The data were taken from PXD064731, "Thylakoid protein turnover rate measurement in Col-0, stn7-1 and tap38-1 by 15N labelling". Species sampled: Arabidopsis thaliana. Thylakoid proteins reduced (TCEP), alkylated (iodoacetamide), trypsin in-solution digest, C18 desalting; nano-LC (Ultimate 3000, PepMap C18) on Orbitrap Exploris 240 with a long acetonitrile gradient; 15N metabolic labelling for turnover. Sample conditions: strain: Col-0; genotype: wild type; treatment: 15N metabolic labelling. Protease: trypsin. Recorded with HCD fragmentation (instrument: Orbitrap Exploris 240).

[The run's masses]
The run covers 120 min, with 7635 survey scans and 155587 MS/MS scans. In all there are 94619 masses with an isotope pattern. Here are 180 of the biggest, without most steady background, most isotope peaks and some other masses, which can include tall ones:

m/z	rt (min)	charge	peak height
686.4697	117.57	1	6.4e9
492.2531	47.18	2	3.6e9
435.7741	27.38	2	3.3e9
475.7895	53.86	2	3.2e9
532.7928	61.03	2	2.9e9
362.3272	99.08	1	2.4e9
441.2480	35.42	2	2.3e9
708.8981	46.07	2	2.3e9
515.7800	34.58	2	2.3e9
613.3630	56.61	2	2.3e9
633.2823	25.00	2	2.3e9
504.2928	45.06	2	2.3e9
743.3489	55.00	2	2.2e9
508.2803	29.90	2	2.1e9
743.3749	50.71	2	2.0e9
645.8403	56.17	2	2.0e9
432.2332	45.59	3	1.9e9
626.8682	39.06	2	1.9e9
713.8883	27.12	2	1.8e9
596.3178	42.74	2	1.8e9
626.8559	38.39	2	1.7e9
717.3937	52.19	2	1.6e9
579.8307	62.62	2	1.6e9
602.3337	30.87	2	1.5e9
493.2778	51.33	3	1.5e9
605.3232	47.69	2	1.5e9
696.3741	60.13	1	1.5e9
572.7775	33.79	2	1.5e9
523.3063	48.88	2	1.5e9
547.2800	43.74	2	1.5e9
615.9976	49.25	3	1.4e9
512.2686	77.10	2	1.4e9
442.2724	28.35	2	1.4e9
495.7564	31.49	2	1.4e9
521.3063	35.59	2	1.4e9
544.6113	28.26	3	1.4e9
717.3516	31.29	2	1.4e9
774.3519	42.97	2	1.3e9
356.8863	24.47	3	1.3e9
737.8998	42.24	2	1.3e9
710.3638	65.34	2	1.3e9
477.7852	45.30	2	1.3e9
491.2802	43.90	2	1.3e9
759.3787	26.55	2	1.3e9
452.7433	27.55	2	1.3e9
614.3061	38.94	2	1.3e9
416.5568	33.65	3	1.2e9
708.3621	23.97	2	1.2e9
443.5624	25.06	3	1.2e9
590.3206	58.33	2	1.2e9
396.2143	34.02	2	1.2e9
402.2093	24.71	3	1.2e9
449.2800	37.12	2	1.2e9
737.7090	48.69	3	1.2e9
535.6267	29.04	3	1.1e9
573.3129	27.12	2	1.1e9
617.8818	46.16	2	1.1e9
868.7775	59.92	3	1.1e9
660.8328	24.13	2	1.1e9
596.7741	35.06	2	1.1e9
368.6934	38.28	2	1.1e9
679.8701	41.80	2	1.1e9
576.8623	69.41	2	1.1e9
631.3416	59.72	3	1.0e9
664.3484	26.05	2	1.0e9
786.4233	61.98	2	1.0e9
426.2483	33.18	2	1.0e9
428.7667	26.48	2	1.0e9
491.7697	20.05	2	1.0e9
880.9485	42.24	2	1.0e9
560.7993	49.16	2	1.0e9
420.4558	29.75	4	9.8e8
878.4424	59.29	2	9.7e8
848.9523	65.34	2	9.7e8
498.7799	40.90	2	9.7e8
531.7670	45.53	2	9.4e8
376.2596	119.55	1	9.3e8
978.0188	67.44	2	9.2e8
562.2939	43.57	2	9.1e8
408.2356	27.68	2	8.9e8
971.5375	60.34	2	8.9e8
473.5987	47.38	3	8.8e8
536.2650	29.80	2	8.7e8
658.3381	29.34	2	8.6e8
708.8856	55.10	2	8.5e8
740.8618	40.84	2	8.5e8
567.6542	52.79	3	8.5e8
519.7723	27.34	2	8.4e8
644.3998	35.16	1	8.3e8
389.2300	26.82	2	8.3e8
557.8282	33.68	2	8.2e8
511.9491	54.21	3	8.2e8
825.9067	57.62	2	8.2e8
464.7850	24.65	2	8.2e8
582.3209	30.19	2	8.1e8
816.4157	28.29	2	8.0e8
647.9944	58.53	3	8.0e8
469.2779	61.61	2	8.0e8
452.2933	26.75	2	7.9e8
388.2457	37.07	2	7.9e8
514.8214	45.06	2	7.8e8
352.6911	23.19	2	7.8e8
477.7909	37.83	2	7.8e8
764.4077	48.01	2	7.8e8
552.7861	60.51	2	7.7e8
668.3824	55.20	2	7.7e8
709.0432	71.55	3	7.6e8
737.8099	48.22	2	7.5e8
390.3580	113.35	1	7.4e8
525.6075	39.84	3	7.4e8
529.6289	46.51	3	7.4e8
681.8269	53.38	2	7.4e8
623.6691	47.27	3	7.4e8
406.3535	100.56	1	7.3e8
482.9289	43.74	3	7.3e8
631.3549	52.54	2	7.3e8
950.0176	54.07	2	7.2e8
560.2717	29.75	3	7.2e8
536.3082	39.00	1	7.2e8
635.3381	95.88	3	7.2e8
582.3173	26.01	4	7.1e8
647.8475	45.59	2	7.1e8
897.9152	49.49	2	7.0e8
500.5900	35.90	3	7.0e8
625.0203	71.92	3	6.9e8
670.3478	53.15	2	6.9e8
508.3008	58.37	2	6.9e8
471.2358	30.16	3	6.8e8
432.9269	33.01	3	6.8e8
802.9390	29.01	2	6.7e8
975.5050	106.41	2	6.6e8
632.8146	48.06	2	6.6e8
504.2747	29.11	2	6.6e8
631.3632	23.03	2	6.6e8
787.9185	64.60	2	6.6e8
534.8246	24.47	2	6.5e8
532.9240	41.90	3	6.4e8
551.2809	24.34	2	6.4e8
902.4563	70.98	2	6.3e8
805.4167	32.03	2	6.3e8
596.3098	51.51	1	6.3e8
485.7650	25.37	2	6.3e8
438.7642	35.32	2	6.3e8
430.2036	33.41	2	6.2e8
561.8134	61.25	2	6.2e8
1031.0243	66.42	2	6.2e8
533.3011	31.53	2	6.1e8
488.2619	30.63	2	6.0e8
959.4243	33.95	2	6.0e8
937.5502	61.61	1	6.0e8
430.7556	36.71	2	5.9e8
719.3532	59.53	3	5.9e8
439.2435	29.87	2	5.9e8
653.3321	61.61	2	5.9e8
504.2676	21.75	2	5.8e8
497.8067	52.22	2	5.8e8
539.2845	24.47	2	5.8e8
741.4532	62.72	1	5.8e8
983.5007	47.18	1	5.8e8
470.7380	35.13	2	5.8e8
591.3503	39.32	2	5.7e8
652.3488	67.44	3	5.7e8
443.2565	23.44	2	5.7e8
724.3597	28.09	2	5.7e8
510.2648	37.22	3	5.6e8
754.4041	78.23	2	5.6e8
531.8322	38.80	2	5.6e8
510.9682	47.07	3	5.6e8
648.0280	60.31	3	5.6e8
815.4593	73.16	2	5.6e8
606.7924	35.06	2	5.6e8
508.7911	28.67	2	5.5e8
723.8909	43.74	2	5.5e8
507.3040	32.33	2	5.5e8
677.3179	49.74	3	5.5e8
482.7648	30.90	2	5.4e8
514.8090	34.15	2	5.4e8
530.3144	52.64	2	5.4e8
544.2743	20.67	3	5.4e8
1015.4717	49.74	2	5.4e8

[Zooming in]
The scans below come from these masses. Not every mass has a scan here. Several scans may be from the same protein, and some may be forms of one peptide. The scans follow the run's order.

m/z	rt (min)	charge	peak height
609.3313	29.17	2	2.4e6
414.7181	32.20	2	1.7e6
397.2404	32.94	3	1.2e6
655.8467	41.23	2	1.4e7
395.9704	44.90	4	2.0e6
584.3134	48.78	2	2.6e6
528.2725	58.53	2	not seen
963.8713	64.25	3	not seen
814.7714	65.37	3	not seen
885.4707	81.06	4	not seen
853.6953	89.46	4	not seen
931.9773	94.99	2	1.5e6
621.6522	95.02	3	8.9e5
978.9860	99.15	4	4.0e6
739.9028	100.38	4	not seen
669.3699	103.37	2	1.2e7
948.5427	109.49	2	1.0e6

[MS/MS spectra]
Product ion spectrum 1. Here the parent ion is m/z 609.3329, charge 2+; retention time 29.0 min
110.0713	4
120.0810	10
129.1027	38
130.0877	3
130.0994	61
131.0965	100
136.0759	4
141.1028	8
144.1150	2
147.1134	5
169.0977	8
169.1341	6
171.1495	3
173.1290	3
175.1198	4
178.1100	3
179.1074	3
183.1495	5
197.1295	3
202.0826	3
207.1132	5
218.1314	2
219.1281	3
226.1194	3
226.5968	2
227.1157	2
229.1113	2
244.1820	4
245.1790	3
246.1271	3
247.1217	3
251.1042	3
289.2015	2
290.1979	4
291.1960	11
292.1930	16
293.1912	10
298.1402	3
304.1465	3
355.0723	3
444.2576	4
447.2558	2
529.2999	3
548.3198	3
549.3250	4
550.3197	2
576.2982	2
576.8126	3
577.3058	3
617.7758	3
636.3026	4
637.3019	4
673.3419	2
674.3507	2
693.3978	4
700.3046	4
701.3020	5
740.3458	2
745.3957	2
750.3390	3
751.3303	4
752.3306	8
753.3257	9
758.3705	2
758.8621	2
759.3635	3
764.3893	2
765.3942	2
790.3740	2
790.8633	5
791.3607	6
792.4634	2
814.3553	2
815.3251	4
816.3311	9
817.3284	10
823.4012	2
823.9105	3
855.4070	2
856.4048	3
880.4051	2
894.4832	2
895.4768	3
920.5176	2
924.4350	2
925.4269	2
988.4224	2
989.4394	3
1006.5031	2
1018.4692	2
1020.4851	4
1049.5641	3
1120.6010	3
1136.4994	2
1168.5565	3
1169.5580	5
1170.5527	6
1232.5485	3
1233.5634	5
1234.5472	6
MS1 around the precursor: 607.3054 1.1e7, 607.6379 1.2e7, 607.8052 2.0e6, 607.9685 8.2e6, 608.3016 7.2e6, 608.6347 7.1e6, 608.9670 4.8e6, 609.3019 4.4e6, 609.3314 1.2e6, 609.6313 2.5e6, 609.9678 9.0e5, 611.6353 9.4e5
Best hit: PAEQVFVNSVK
P(correct): 90%
Source protein: Brefeldin A-inhibited guanine nucleotide-exchange protein 5 (BIG5, F4IXW2)
Peak identities:
| m/z | ion |
|---|---|
| 129.1027 | y1-H2O |
| 120.0810 | imm. F |
| 169.0977 | b2 |
| 141.1028 | a2 |
| 147.1134 | y1 |
| 693.3978 | y6 |
| 1049.5641 | y9 |
| 1120.6010 | y10 |
| 529.2999 | y5-NH3 |
| 298.1402 | b3 |
| 130.0877 | y1-NH3 |
| 447.2558 | y4 |
| 792.4634 | y7 |
| 920.5176 | y8 |

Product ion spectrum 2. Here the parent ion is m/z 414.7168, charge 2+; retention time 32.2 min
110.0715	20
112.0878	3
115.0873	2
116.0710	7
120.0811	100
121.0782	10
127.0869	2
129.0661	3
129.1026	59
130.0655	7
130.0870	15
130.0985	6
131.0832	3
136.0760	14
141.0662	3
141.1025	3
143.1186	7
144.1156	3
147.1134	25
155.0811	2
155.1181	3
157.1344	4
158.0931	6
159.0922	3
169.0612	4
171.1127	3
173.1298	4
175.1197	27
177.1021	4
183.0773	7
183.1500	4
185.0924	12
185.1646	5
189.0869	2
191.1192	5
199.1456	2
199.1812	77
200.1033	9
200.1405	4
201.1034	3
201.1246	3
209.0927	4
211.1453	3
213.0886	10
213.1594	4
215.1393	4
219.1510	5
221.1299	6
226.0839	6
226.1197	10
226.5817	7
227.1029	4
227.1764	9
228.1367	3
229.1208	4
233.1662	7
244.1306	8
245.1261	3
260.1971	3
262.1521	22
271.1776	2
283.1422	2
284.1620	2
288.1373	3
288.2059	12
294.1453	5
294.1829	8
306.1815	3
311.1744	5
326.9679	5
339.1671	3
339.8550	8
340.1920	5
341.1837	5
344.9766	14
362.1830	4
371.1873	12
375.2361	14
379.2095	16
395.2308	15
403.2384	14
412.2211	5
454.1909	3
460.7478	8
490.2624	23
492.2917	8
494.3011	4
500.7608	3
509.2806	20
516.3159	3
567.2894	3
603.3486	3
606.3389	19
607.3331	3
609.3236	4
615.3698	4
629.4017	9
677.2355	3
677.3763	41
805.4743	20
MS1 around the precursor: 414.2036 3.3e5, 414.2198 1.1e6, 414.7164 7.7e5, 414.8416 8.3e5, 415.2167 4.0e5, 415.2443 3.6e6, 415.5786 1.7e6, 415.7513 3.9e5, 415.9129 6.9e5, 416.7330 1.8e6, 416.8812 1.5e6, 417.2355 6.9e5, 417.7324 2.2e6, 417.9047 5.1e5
Best hit: [Gln->pyro-Glu]-QNIDISR
P(correct): 90%
Source protein: hypothetical protein (AT9943_LOCUS7852, A0A7G2EEC1)
Peak identities:
| m/z | ion |
|---|---|
| 175.1197 | y1 |
| 490.2624 | y4 |
| 262.1521 | y2 |
| 375.2361 | y3 |
| 226.0839 | b2 |
| 158.0931 | y1-NH3 |
| 311.1744 | a3 |
| 603.3486 | y5 |
| 112.0878 | imm. R-NH3 |
| 245.1261 | y2-NH3 |
| 339.1671 | b3 |
| 454.1909 | b4 |
Probable co-eluting peptide: LIPDKANLGFR, 3+, precursor 415.24. Ions: b2 227.1764, y3 379.2095, y4 492.2917, y5 606.3389, y6 677.3763, y7 805.4743

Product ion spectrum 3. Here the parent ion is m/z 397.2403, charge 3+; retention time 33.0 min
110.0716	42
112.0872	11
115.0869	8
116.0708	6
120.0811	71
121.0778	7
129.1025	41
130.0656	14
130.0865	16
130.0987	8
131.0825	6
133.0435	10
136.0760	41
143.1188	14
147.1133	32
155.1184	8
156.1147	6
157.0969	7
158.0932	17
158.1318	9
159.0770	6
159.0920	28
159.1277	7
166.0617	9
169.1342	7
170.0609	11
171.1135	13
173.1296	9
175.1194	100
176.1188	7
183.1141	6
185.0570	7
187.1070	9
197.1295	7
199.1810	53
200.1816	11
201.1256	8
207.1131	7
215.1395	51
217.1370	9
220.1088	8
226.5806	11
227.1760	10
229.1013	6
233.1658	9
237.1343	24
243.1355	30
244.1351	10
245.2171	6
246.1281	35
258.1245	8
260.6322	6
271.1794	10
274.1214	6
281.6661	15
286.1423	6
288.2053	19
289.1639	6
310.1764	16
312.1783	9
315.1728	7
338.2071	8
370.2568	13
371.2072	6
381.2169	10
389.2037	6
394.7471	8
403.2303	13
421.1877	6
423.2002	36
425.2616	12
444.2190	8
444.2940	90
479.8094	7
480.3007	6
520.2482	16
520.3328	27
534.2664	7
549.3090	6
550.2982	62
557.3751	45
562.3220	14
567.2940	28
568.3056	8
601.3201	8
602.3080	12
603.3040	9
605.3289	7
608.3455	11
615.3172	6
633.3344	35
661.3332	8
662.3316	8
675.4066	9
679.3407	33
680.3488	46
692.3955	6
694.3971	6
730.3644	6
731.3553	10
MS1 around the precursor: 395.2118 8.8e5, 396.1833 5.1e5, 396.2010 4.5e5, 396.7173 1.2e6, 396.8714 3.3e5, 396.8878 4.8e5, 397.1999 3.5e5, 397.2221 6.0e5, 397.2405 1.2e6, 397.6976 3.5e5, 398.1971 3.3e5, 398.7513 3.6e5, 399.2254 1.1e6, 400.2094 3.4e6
Best hit: VHGEPLLGVIR
P(correct): 99%
Source protein: Brefeldin A-inhibited guanine nucleotide-exchange protein 5 (BIG5, F4IXW2)
Peak identities:
| m/z | ion |
|---|---|
| 175.1194 | y1 |
| 444.2940 | y4 |
| 557.3751 | y5 |
| 110.0716 | imm. H |
| 423.2002 | b4 |
| 633.3344 | b6 |
| 237.1343 | b2 |
| 288.2053 | y2 |
| 158.0932 | y1-NH3 |
| 520.2482 | b5 |
| 112.0872 | imm. R-NH3 |
| 271.1794 | y2-NH3 |
| 260.6322 | b5(2+) |
| 615.3172 | b6-H2O |

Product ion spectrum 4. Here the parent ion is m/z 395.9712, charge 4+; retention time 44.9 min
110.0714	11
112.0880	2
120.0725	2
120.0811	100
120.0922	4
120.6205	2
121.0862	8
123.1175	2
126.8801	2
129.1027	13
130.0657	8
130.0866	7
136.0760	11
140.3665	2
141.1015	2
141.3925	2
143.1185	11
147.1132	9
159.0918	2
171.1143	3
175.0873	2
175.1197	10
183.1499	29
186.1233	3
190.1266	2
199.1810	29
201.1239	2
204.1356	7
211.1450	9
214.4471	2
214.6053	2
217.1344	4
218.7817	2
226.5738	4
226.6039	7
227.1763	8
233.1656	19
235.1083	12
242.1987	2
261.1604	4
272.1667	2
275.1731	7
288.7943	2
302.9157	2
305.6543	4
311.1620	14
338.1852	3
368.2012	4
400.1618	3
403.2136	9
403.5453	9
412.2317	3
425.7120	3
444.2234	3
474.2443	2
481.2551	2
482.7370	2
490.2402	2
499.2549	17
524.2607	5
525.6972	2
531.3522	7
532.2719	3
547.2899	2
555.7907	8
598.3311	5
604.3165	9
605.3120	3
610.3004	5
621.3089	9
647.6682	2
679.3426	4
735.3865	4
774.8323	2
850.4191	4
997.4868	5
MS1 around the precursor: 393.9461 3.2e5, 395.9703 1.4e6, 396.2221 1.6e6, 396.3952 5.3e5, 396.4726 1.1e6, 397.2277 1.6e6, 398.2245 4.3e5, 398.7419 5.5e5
Best hit: ILFPIFDHVSHAGK
P(correct): 99%
Source protein: Brefeldin A-inhibited guanine nucleotide-exchange protein 5 (BIG5, F4IXW2)
Peak identities:
| m/z | ion |
|---|---|
| 120.0811 | imm. F |
| 199.1810 | a2 |
| 183.1499 | PI-CO internal |
| 233.1656 | LF-CO internal |
| 129.1027 | y1-H2O |
| 110.0714 | imm. H |
| 403.5453 | y11(3+) M+1 |
| 604.3165 | y11(2+) |
| 211.1450 | PI internal |
| 147.1132 | y1 |
| 403.2136 | y11(3+) |
| 121.0862 | imm. F M+1 |
| 555.7907 | y10(2+) |
| 227.1763 | b2 |
| 204.1356 | y2 |
| 130.0866 | y1-NH3 |
| 275.1731 | y3 |
| 997.4868 | y9 |
| 598.3311 | y6 |
| 610.3004 | PIFDH internal |
| 261.1604 | LF internal |
| 368.2012 | y7(2+) |
| 735.3865 | y7 |
| 850.4191 | y8 |
| 412.2317 | y4 |
| 425.7120 | y8(2+) |
| 186.1233 | y2-H2O |
| 400.1618 | FDH internal |
| 490.2402 | y9-H2O(2+) |
| 481.2551 | y5-H2O |

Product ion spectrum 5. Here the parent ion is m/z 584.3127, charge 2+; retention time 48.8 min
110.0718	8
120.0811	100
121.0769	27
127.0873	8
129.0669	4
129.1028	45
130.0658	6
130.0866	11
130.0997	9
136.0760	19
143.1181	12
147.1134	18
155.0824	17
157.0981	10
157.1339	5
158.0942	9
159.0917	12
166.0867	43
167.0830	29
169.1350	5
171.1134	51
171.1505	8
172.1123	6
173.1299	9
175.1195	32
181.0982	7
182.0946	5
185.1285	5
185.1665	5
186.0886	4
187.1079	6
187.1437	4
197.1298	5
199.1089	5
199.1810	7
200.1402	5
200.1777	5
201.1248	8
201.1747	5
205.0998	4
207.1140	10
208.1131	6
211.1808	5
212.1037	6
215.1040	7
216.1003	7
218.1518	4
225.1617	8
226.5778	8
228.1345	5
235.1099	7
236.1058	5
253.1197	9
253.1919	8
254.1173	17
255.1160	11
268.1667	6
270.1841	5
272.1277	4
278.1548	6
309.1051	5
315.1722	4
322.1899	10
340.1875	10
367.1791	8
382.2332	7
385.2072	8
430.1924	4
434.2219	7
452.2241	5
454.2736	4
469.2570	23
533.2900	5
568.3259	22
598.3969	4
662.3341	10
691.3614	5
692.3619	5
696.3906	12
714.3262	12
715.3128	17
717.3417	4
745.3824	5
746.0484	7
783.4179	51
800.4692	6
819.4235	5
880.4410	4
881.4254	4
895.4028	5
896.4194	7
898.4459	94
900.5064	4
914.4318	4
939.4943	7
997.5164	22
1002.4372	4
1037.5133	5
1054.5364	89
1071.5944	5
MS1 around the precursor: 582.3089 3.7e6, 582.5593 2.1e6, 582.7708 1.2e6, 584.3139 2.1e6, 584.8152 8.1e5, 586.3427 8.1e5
Best hit: IGVDSQVFFR
P(correct): 99%
Source protein: Cytosolic sulfotransferase 11 (SOT11, Q8RV79)
Peak identities:
| m/z | ion |
|---|---|
| 120.0811 | imm. F |
| 898.4459 | y7 |
| 1054.5364 | y9 |
| 171.1134 | b2 |
| 783.4179 | y6 |
| 129.1028 | GV-CO internal |
| 175.1195 | y1 |
| 469.2570 | y3 |
| 568.3259 | y4 |
| 997.5164 | y8 |
| 696.3906 | y5 |
| 143.1181 | a2 |
| 157.0981 | GV internal |
| 322.1899 | y2 |
| 158.0942 | y1-NH3 |
| 385.2072 | b4 |
| 215.1040 | VD internal |
| 216.1003 | SQ internal |
| 187.1079 | VD-CO internal |
| 200.1402 | QV-CO internal |
| 270.1841 | b3 |
| 228.1345 | QV internal |
| 1037.5133 | y9-NH3 |
| 881.4254 | y7-NH3 |
| 430.1924 | VDSQ internal |
| 272.1277 | GVD internal |
| 880.4410 | y7-H2O |

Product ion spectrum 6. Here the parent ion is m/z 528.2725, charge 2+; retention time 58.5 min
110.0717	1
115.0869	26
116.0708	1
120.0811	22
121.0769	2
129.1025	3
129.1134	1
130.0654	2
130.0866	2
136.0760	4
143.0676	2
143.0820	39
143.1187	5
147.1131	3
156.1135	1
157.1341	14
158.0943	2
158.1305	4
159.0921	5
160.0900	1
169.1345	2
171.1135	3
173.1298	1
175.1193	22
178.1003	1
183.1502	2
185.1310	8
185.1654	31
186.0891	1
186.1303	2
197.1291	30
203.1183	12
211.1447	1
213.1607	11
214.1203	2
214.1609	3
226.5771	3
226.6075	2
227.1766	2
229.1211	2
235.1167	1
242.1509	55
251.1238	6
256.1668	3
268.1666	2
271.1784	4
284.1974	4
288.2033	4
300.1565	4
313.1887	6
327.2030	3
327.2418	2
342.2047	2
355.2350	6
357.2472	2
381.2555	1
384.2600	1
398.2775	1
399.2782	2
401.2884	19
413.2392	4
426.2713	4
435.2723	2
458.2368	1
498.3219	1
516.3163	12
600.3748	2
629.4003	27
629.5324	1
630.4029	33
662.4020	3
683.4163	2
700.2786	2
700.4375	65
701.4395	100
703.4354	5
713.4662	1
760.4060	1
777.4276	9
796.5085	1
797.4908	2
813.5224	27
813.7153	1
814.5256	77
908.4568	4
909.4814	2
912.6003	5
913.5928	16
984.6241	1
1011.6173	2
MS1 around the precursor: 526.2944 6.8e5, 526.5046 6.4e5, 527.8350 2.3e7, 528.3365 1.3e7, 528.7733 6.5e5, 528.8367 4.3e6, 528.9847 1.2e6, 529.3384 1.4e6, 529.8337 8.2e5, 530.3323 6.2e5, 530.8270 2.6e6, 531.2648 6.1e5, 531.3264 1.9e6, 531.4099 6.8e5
Best hit: FMDNLFLR
P(correct): 90%
Source protein: Brefeldin A-inhibited guanine nucleotide-exchange protein 5 (BIG5, F4IXW2)
Peak identities:
| m/z | ion |
|---|---|
| 175.1193 | y1 |
| 120.0811 | imm. F |
| 777.4276 | y6 |
| 251.1238 | a2 |
| 288.2033 | y2 |
| 271.1784 | y2-NH3 |
| 662.4020 | y5 |
| 158.0943 | y1-NH3 |
| 435.2723 | y3 |
| 760.4060 | y6-NH3 |
| 129.1134 | imm. R |

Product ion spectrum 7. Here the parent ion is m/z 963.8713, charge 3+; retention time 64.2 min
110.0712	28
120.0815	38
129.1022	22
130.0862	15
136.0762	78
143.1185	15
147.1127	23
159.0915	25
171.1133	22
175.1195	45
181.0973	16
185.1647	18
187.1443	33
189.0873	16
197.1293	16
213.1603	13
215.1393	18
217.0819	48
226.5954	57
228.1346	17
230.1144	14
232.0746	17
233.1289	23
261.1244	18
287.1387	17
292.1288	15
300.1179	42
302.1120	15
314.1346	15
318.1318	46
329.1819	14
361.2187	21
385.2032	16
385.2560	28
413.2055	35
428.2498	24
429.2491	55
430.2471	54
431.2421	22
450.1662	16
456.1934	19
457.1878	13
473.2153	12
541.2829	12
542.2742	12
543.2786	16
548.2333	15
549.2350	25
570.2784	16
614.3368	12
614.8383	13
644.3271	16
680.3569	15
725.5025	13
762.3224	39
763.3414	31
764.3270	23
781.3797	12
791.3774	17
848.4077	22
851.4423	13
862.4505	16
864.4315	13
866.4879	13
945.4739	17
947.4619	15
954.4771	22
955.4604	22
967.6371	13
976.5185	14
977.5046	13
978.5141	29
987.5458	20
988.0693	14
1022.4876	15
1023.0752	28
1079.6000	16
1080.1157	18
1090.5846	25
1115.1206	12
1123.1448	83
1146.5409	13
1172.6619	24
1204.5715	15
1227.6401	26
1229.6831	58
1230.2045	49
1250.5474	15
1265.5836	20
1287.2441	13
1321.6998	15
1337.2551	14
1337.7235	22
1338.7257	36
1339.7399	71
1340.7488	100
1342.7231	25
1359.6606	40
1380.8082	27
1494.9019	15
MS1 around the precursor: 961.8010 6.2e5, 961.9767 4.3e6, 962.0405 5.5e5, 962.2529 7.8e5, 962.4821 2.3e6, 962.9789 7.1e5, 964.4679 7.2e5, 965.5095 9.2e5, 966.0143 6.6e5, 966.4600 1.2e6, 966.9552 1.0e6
Best hit: SETINVSLANAGHTLGGAEVELVLKPLR as its M+1 isotope
P(correct): 90%
Source protein: Brefeldin A-inhibited guanine nucleotide-exchange protein 5 (BIG5, F4IXW2)
Peak identities:
| m/z | ion |
|---|---|
| 1123.1448 | y22(2+) |
| 1229.6831 | y24(2+) |
| 217.0819 | b2 |
| 318.1318 | b3 |
| 175.1195 | y1 |
| 300.1179 | b3-H2O |
| 413.2055 | b4-H2O |
| 1023.0752 | y20(2+) |
| 110.0712 | imm. H |
| 385.2560 | y3 |
| 1380.8082 | y13 |
| 428.2498 | TINV internal |
| 1172.6619 | y23(2+) |
| 987.5458 | y19(2+) |
| 228.1346 | LGG internal |
| 1079.6000 | y21(2+) |
| 644.3271 | b6 |
| 189.0873 | a2 |
| 329.1819 | TIN internal |
| 725.5025 | y6 |
| 967.6371 | y8 |

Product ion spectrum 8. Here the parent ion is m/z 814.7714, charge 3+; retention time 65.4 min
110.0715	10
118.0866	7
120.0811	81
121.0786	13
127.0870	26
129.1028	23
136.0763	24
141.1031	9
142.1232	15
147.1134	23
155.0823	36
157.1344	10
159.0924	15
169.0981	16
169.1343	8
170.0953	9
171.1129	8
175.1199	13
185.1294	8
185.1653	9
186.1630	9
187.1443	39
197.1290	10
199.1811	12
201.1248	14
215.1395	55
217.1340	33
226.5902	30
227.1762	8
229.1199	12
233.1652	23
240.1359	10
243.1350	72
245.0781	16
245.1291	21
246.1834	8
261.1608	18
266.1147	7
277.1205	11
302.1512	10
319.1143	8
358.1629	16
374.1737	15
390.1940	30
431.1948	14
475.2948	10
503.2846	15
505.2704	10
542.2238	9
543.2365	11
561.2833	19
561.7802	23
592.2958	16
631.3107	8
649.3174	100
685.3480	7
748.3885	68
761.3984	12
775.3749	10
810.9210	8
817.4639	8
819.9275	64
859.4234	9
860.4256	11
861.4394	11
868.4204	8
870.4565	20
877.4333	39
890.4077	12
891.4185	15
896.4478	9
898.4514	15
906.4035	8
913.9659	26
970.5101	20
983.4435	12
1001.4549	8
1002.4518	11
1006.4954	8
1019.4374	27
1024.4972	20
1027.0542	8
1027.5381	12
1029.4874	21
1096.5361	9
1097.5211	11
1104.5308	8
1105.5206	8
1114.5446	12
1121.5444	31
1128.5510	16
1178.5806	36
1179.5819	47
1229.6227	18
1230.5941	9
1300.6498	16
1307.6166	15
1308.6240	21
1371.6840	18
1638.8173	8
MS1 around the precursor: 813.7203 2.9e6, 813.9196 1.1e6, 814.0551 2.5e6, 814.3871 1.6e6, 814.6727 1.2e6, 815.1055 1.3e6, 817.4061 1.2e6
Best hit: LEFIISTPGIAATVMHGSNQISR
P(correct): 99%
Source protein: Brefeldin A-inhibited guanine nucleotide-exchange protein 5 (BIG5, F4IXW2)
Peak identities:
| m/z | ion |
|---|---|
| 120.0811 | imm. F |
| 243.1350 | b2 |
| 819.9275 | y16(2+) |
| 215.1395 | a2 |
| 913.9659 | y18(2+) |
| 245.1291 | y2-NH3 |
| 1029.4874 | y9 |
| 870.4565 | y17(2+) |
| 970.5101 | b19(2+) |
| 1229.6227 | y11 |
| 1371.6840 | y13 |
| 1300.6498 | y12 |
| 1128.5510 | y10 |
| 503.2846 | b4 |
| 898.4514 | y8 |
| 175.1199 | y1 |
| 761.3984 | y7 |
| 861.4394 | y17-H2O(2+) |
| 475.2948 | a4 |
| 110.0715 | imm. H |
| 1027.0542 | y20(2+) |
| 810.9210 | y16-H2O(2+) |
| 1638.8173 | y16 |

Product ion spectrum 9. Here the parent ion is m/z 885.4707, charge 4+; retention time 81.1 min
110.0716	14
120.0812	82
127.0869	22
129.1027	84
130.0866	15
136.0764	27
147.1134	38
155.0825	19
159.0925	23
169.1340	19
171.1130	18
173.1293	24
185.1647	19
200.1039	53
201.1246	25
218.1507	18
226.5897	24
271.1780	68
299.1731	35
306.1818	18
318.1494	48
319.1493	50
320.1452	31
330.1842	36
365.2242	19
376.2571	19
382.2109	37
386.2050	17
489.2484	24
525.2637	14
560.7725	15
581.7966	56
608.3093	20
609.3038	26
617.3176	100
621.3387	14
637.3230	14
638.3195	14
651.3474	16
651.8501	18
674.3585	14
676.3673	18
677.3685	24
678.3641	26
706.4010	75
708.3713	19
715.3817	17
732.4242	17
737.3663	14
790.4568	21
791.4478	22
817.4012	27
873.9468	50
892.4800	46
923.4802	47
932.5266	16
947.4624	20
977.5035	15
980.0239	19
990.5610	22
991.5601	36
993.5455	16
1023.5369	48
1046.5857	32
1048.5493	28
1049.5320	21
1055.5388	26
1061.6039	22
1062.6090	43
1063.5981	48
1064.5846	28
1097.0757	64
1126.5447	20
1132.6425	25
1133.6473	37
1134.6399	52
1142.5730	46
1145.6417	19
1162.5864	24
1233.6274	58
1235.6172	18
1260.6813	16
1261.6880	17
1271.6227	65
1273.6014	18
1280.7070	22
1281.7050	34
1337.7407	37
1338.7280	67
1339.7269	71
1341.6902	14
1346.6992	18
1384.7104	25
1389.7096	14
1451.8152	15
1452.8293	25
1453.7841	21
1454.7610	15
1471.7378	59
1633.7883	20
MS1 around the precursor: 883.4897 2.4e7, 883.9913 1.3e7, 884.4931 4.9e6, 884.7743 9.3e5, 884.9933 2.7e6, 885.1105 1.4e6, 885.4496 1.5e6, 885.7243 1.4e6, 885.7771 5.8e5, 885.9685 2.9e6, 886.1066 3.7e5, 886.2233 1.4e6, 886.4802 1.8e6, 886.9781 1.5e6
Best hit: LGLAEHIQDANAIFSLVLDEEDVNSIQEVTKK
P(correct): 99%
Source protein: hypothetical protein (AT9943_LOCUS7852, A0A7G2EEC1)
Peak identities:
| m/z | ion |
|---|---|
| 617.3176 | b12(2+) |
| 129.1027 | y1-H2O |
| 120.0812 | imm. F |
| 1097.0757 | y19(2+) |
| 1233.6274 | b12 |
| 581.7966 | b11(2+) |
| 873.9468 | y15(2+) |
| 1023.5369 | y18(2+) |
| 923.4802 | y16(2+) |
| 1142.5730 | y31(3+) |
| 147.1134 | y1 |
| 299.1731 | NAI internal |
| 1046.5857 | y9 |
| 1048.5493 | b10 |
| 817.4012 | y14(2+) |
| 489.2484 | b9(2+) |
| 1162.5864 | b11 |
| 608.3093 | b12-H2O(2+) |
| 1633.7883 | y14 |
| 1145.6417 | y10 |
| 980.0239 | y17(2+) |
| 376.2571 | y3 |
| 1346.6992 | b13 |
| 171.1130 | b2 |
| 1261.6880 | y11 M+1 |
| 732.4242 | y6 |
| 1260.6813 | y11 |
| 932.5266 | y8 |
| 130.0866 | y1-NH3 |
| 977.5035 | b9 |
| 621.3387 | b6 |
| 1389.7096 | y12 |
| 110.0716 | imm. H |

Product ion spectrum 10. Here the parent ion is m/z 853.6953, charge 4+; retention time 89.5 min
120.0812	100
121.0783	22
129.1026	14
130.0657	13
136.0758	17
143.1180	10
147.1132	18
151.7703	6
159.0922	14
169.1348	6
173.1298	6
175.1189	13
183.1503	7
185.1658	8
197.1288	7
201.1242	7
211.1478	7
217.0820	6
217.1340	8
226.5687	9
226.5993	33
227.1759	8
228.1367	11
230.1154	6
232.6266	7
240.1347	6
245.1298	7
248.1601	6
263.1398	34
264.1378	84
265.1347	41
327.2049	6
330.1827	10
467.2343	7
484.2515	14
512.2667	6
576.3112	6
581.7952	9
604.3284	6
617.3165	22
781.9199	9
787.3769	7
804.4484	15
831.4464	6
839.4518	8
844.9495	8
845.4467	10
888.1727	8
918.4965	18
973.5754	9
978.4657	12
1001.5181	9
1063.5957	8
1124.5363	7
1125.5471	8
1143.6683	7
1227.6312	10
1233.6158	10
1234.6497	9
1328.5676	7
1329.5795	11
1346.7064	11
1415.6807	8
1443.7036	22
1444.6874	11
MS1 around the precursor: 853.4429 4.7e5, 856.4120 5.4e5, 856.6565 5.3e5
Best hit: LGLAEHIQDANAIFSLVLDEEDVNSIQEVTK as its M+1 isotope
P(correct): 90%
Source protein: hypothetical protein (AT9943_LOCUS7852, A0A7G2EEC1)
Peak identities:
| m/z | ion |
|---|---|
| 120.0812 | imm. F |
| 617.3165 | b12(2+) |
| 918.4965 | y8 |
| 147.1132 | y1 |
| 804.4484 | y7 |
| 129.1026 | y1-H2O |
| 1346.7064 | b13 |
| 845.4467 | b8-NH3 |
| 1233.6158 | b12 |
| 143.1180 | a2 |
| 581.7952 | b11(2+) |
| 604.3284 | y5 |
| 248.1601 | y2 |

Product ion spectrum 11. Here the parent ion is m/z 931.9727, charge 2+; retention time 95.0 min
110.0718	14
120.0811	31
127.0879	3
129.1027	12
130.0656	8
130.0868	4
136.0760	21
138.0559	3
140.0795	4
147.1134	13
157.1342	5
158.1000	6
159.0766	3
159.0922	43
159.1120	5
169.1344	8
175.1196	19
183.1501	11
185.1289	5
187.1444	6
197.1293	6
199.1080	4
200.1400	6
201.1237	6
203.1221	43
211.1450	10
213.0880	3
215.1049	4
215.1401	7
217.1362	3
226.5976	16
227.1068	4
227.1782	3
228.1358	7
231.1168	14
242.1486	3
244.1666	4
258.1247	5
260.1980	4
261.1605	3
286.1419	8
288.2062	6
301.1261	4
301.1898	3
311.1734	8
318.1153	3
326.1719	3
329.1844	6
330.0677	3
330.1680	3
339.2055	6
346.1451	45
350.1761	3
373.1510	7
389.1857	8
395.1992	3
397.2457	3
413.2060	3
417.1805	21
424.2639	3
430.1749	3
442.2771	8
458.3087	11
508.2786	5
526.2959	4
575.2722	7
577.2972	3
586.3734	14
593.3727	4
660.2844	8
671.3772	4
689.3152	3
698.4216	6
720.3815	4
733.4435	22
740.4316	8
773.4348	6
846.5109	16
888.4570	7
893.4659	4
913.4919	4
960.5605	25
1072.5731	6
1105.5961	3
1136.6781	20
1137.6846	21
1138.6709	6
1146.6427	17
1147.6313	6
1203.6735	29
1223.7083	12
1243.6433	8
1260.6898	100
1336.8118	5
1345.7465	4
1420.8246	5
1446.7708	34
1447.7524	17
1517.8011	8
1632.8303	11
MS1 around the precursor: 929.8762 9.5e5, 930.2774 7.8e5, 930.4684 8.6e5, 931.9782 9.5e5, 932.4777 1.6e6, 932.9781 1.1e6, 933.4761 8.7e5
Best hit: MVDAWGGWNLFQGLLR
P(correct): 99%
Source protein: hypothetical protein (AT9943_LOCUS7852, A0A7G2EEC1)
Peak identities:
| m/z | ion |
|---|---|
| 1260.6898 | y11 |
| 346.1451 | b3 |
| 159.0922 | imm. W |
| 203.1221 | a2 |
| 1446.7708 | y12 |
| 120.0811 | imm. F |
| 1203.6735 | y10 |
| 960.5605 | y8 |
| 733.4435 | y6 |
| 417.1805 | b4 |
| 175.1196 | y1 |
| 1146.6427 | y9 |
| 846.5109 | y7 |
| 586.3734 | y5 |
| 231.1168 | b2 |
| 1632.8303 | y14 |
| 458.3087 | y4 |
| 389.1857 | a4 |
| 286.1419 | VDA internal |
| 1517.8011 | y13 |
| 660.2844 | b6 |
| 1243.6433 | y11-NH3 |
| 373.1510 | DAW internal |
| 228.1358 | NL internal |
| 200.1400 | NL-CO internal |
| 288.2062 | y2 |
| 258.1247 | AW internal |
| 215.1049 | VD internal |
| 227.1782 | LL internal |
| 430.1749 | DAWG internal |
| 261.1605 | LF internal |

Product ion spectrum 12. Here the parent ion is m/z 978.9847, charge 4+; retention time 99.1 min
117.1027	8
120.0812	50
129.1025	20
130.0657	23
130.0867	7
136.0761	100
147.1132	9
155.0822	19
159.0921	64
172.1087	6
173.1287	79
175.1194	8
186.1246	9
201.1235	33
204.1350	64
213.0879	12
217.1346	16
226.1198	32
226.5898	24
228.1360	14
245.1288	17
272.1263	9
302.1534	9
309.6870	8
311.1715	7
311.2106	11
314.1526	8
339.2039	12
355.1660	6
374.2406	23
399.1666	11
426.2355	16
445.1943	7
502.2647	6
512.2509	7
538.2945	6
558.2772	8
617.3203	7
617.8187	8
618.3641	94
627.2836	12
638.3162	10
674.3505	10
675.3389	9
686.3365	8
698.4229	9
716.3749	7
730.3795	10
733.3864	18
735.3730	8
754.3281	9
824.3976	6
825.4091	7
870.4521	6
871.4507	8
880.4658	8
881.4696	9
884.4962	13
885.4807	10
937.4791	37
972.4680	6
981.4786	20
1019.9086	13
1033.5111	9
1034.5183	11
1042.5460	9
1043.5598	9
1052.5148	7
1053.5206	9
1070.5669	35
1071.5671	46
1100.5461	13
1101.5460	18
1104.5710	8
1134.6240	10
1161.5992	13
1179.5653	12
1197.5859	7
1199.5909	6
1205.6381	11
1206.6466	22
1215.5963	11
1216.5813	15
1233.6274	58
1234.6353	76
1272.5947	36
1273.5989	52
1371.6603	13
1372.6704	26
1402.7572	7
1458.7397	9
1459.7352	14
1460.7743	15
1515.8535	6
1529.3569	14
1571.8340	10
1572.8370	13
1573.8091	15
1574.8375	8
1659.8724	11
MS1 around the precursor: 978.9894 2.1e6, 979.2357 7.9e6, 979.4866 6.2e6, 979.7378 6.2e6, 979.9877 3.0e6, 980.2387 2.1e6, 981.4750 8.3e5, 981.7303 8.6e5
Best hit: unknown

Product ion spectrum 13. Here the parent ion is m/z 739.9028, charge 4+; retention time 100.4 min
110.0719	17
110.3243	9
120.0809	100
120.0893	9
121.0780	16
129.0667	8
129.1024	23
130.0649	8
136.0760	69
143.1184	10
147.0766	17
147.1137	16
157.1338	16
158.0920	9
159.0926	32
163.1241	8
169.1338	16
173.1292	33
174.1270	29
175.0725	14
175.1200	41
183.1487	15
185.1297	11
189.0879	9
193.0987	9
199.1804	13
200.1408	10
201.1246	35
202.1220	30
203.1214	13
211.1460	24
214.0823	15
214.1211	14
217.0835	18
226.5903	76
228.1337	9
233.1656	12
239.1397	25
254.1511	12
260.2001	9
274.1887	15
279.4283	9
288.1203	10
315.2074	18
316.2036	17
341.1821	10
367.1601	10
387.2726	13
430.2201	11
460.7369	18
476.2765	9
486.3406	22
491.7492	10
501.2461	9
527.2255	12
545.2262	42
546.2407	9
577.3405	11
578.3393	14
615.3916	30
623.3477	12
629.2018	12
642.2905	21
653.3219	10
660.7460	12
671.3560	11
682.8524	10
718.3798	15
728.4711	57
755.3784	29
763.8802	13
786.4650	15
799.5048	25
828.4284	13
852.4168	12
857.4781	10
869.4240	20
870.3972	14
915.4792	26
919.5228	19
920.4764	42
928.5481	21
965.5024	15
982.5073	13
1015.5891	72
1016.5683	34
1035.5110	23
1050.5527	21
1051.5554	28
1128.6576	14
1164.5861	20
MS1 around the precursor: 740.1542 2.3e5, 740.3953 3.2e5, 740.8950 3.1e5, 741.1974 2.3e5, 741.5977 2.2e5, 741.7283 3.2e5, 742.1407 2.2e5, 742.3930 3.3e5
Best hit: SSGYSVSGGLHGVGLSVVNALSEALEVIVR
P(correct): 90%
Source protein: DNA gyrase subunit B, chloroplastic (GYRBC, Q9SS38)
Peak identities:
| m/z | ion |
|---|---|
| 1015.5891 | y9 |
| 136.0760 | imm. Y |
| 728.4711 | y6 |
| 175.1200 | y1 |
| 615.3916 | y5 |
| 799.5048 | y7 |
| 486.3406 | y4 |
| 928.5481 | y8 |
| 110.0719 | imm. H |
| 147.0766 | a2 |
| 274.1887 | y2 |
| 214.0823 | b3-H2O |
| 1128.6576 | y10 |
| 175.0725 | b2 |
| 214.1211 | GVG internal |
| 763.8802 | b17-H2O(2+) |
| 387.2726 | y3 |
| 288.1203 | SEA internal |
| 158.0920 | y1-NH3 |
| 228.1337 | GGL internal |

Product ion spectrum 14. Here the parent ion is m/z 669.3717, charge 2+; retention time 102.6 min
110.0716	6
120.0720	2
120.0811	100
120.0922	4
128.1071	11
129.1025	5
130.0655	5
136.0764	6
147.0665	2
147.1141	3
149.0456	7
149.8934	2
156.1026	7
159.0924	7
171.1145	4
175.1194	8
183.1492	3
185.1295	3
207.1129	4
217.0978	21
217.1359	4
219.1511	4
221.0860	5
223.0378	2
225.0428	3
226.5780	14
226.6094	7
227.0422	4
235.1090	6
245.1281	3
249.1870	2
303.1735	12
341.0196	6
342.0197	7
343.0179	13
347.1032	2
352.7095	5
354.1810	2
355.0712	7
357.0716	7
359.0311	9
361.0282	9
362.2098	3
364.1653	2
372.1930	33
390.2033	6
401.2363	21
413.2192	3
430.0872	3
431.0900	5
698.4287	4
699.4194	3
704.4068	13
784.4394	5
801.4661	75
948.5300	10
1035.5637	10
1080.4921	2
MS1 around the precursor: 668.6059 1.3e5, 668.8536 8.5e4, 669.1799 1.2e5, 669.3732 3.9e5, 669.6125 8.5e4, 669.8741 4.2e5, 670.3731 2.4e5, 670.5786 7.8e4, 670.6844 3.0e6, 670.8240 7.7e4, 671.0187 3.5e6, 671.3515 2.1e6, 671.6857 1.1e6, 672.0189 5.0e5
Best hit: unknown

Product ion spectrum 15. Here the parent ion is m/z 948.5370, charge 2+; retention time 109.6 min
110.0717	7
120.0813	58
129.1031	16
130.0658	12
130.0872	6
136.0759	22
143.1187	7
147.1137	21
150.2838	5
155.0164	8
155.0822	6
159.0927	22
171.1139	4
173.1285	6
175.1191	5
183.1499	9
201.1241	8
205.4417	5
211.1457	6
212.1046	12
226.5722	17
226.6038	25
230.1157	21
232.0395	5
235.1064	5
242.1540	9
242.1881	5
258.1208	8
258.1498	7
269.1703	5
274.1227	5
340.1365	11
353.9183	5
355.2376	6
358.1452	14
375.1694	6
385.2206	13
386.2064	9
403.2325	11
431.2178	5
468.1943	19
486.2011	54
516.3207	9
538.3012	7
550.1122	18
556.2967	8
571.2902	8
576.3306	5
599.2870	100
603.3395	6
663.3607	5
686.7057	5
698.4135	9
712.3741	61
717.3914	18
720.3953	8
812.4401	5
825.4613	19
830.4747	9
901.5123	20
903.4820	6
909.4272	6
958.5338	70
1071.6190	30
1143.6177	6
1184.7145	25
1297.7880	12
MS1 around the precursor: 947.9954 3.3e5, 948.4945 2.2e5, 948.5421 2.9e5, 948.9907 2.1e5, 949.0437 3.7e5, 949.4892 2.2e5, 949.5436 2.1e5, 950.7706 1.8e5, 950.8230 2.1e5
Best hit: C[Carbamidomethyl]ITQ[Ammonia-loss]LLLLGAINSIQQK
P(correct): 65%
Source protein: Brefeldin A-inhibited guanine nucleotide-exchange protein 5 (BIG5, F4IXW2), if the peptide is right
Peak identities:
| m/z | ion |
|---|---|
| 599.2870 | b5 |
| 958.5338 | y9 |
| 712.3741 | b6 |
| 486.2011 | b4 |
| 1071.6190 | y10 |
| 1184.7145 | y11 |
| 147.1137 | y1 |
| 901.5123 | y8 |
| 468.1943 | b4-H2O |
| 825.4613 | b7 |
| 717.3914 | y6 |
| 129.1031 | y1-H2O |
| 385.2206 | y3-H2O |
| 1297.7880 | y12 |
| 403.2325 | y3 |
| 516.3207 | y4 |
| 386.2064 | y3-NH3 |
| 830.4747 | y7 |
| 571.2902 | a5 |
| 201.1241 | SI internal |
| 143.1187 | LG-CO internal |
| 258.1498 | y2-NH3 |
| 603.3395 | y5 |
| 375.1694 | b3 |
| 130.0872 | y1-NH3 |
| 173.1285 | SI-CO internal |
| 355.2376 | LLGA internal |
| 274.1227 | b2 |
| 171.1139 | LG internal |

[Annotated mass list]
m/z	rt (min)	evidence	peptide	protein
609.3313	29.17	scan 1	PAEQVFVNSVK	BIG5
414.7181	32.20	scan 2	[Gln->pyro-Glu]-QNIDISR	hypothetical protein (A0A7G2EEC1)
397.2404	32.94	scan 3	VHGEPLLGVIR	BIG5
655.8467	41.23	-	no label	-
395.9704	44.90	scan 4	ILFPIFDHVSHAGK	BIG5
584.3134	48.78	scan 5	IGVDSQVFFR	SOT11
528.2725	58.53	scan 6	FMDNLFLR	BIG5
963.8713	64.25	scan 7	SETINVSLANAGHTLGGAEVELVLKPLR as its M+1 isotope	BIG5
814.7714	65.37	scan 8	LEFIISTPGIAATVMHGSNQISR	BIG5
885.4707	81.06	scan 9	LGLAEHIQDANAIFSLVLDEEDVNSIQEVTKK	hypothetical protein (A0A7G2EEC1)
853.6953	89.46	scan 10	LGLAEHIQDANAIFSLVLDEEDVNSIQEVTK as its M+1 isotope	hypothetical protein (A0A7G2EEC1)
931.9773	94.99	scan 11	MVDAWGGWNLFQGLLR	hypothetical protein (A0A7G2EEC1)
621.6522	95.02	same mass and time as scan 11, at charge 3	MVDAWGGWNLFQGLLR	hypothetical protein (A0A7G2EEC1)
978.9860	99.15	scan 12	no label	-
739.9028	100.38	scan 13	SSGYSVSGGLHGVGLSVVNALSEALEVIVR	GYRBC
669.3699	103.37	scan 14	no label	-
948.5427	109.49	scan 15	C[Carbamidomethyl]ITQ[Ammonia-loss]LLLLGAINSIQQK (uncertain)	BIG5, if the peptide is right

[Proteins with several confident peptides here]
- Scans 1, 3, 4, 6, 7 and 8: 6 peptides of Brefeldin A-inhibited guanine nucleotide-exchange protein 5 (BIG5, F4IXW2). These scans cover residues 85-112, 192-202, 942-964, 978-988, 1281-1294 and 1489-1496 of its 1739 residues. Scan 15 may belong here too.
- Scans 2, 9, 10 and 11: 4 peptides of hypothetical protein (AT9943_LOCUS7852, A0A7G2EEC1). These scans cover residues 147-153, 284-299 and 335-366 of its 2252 residues.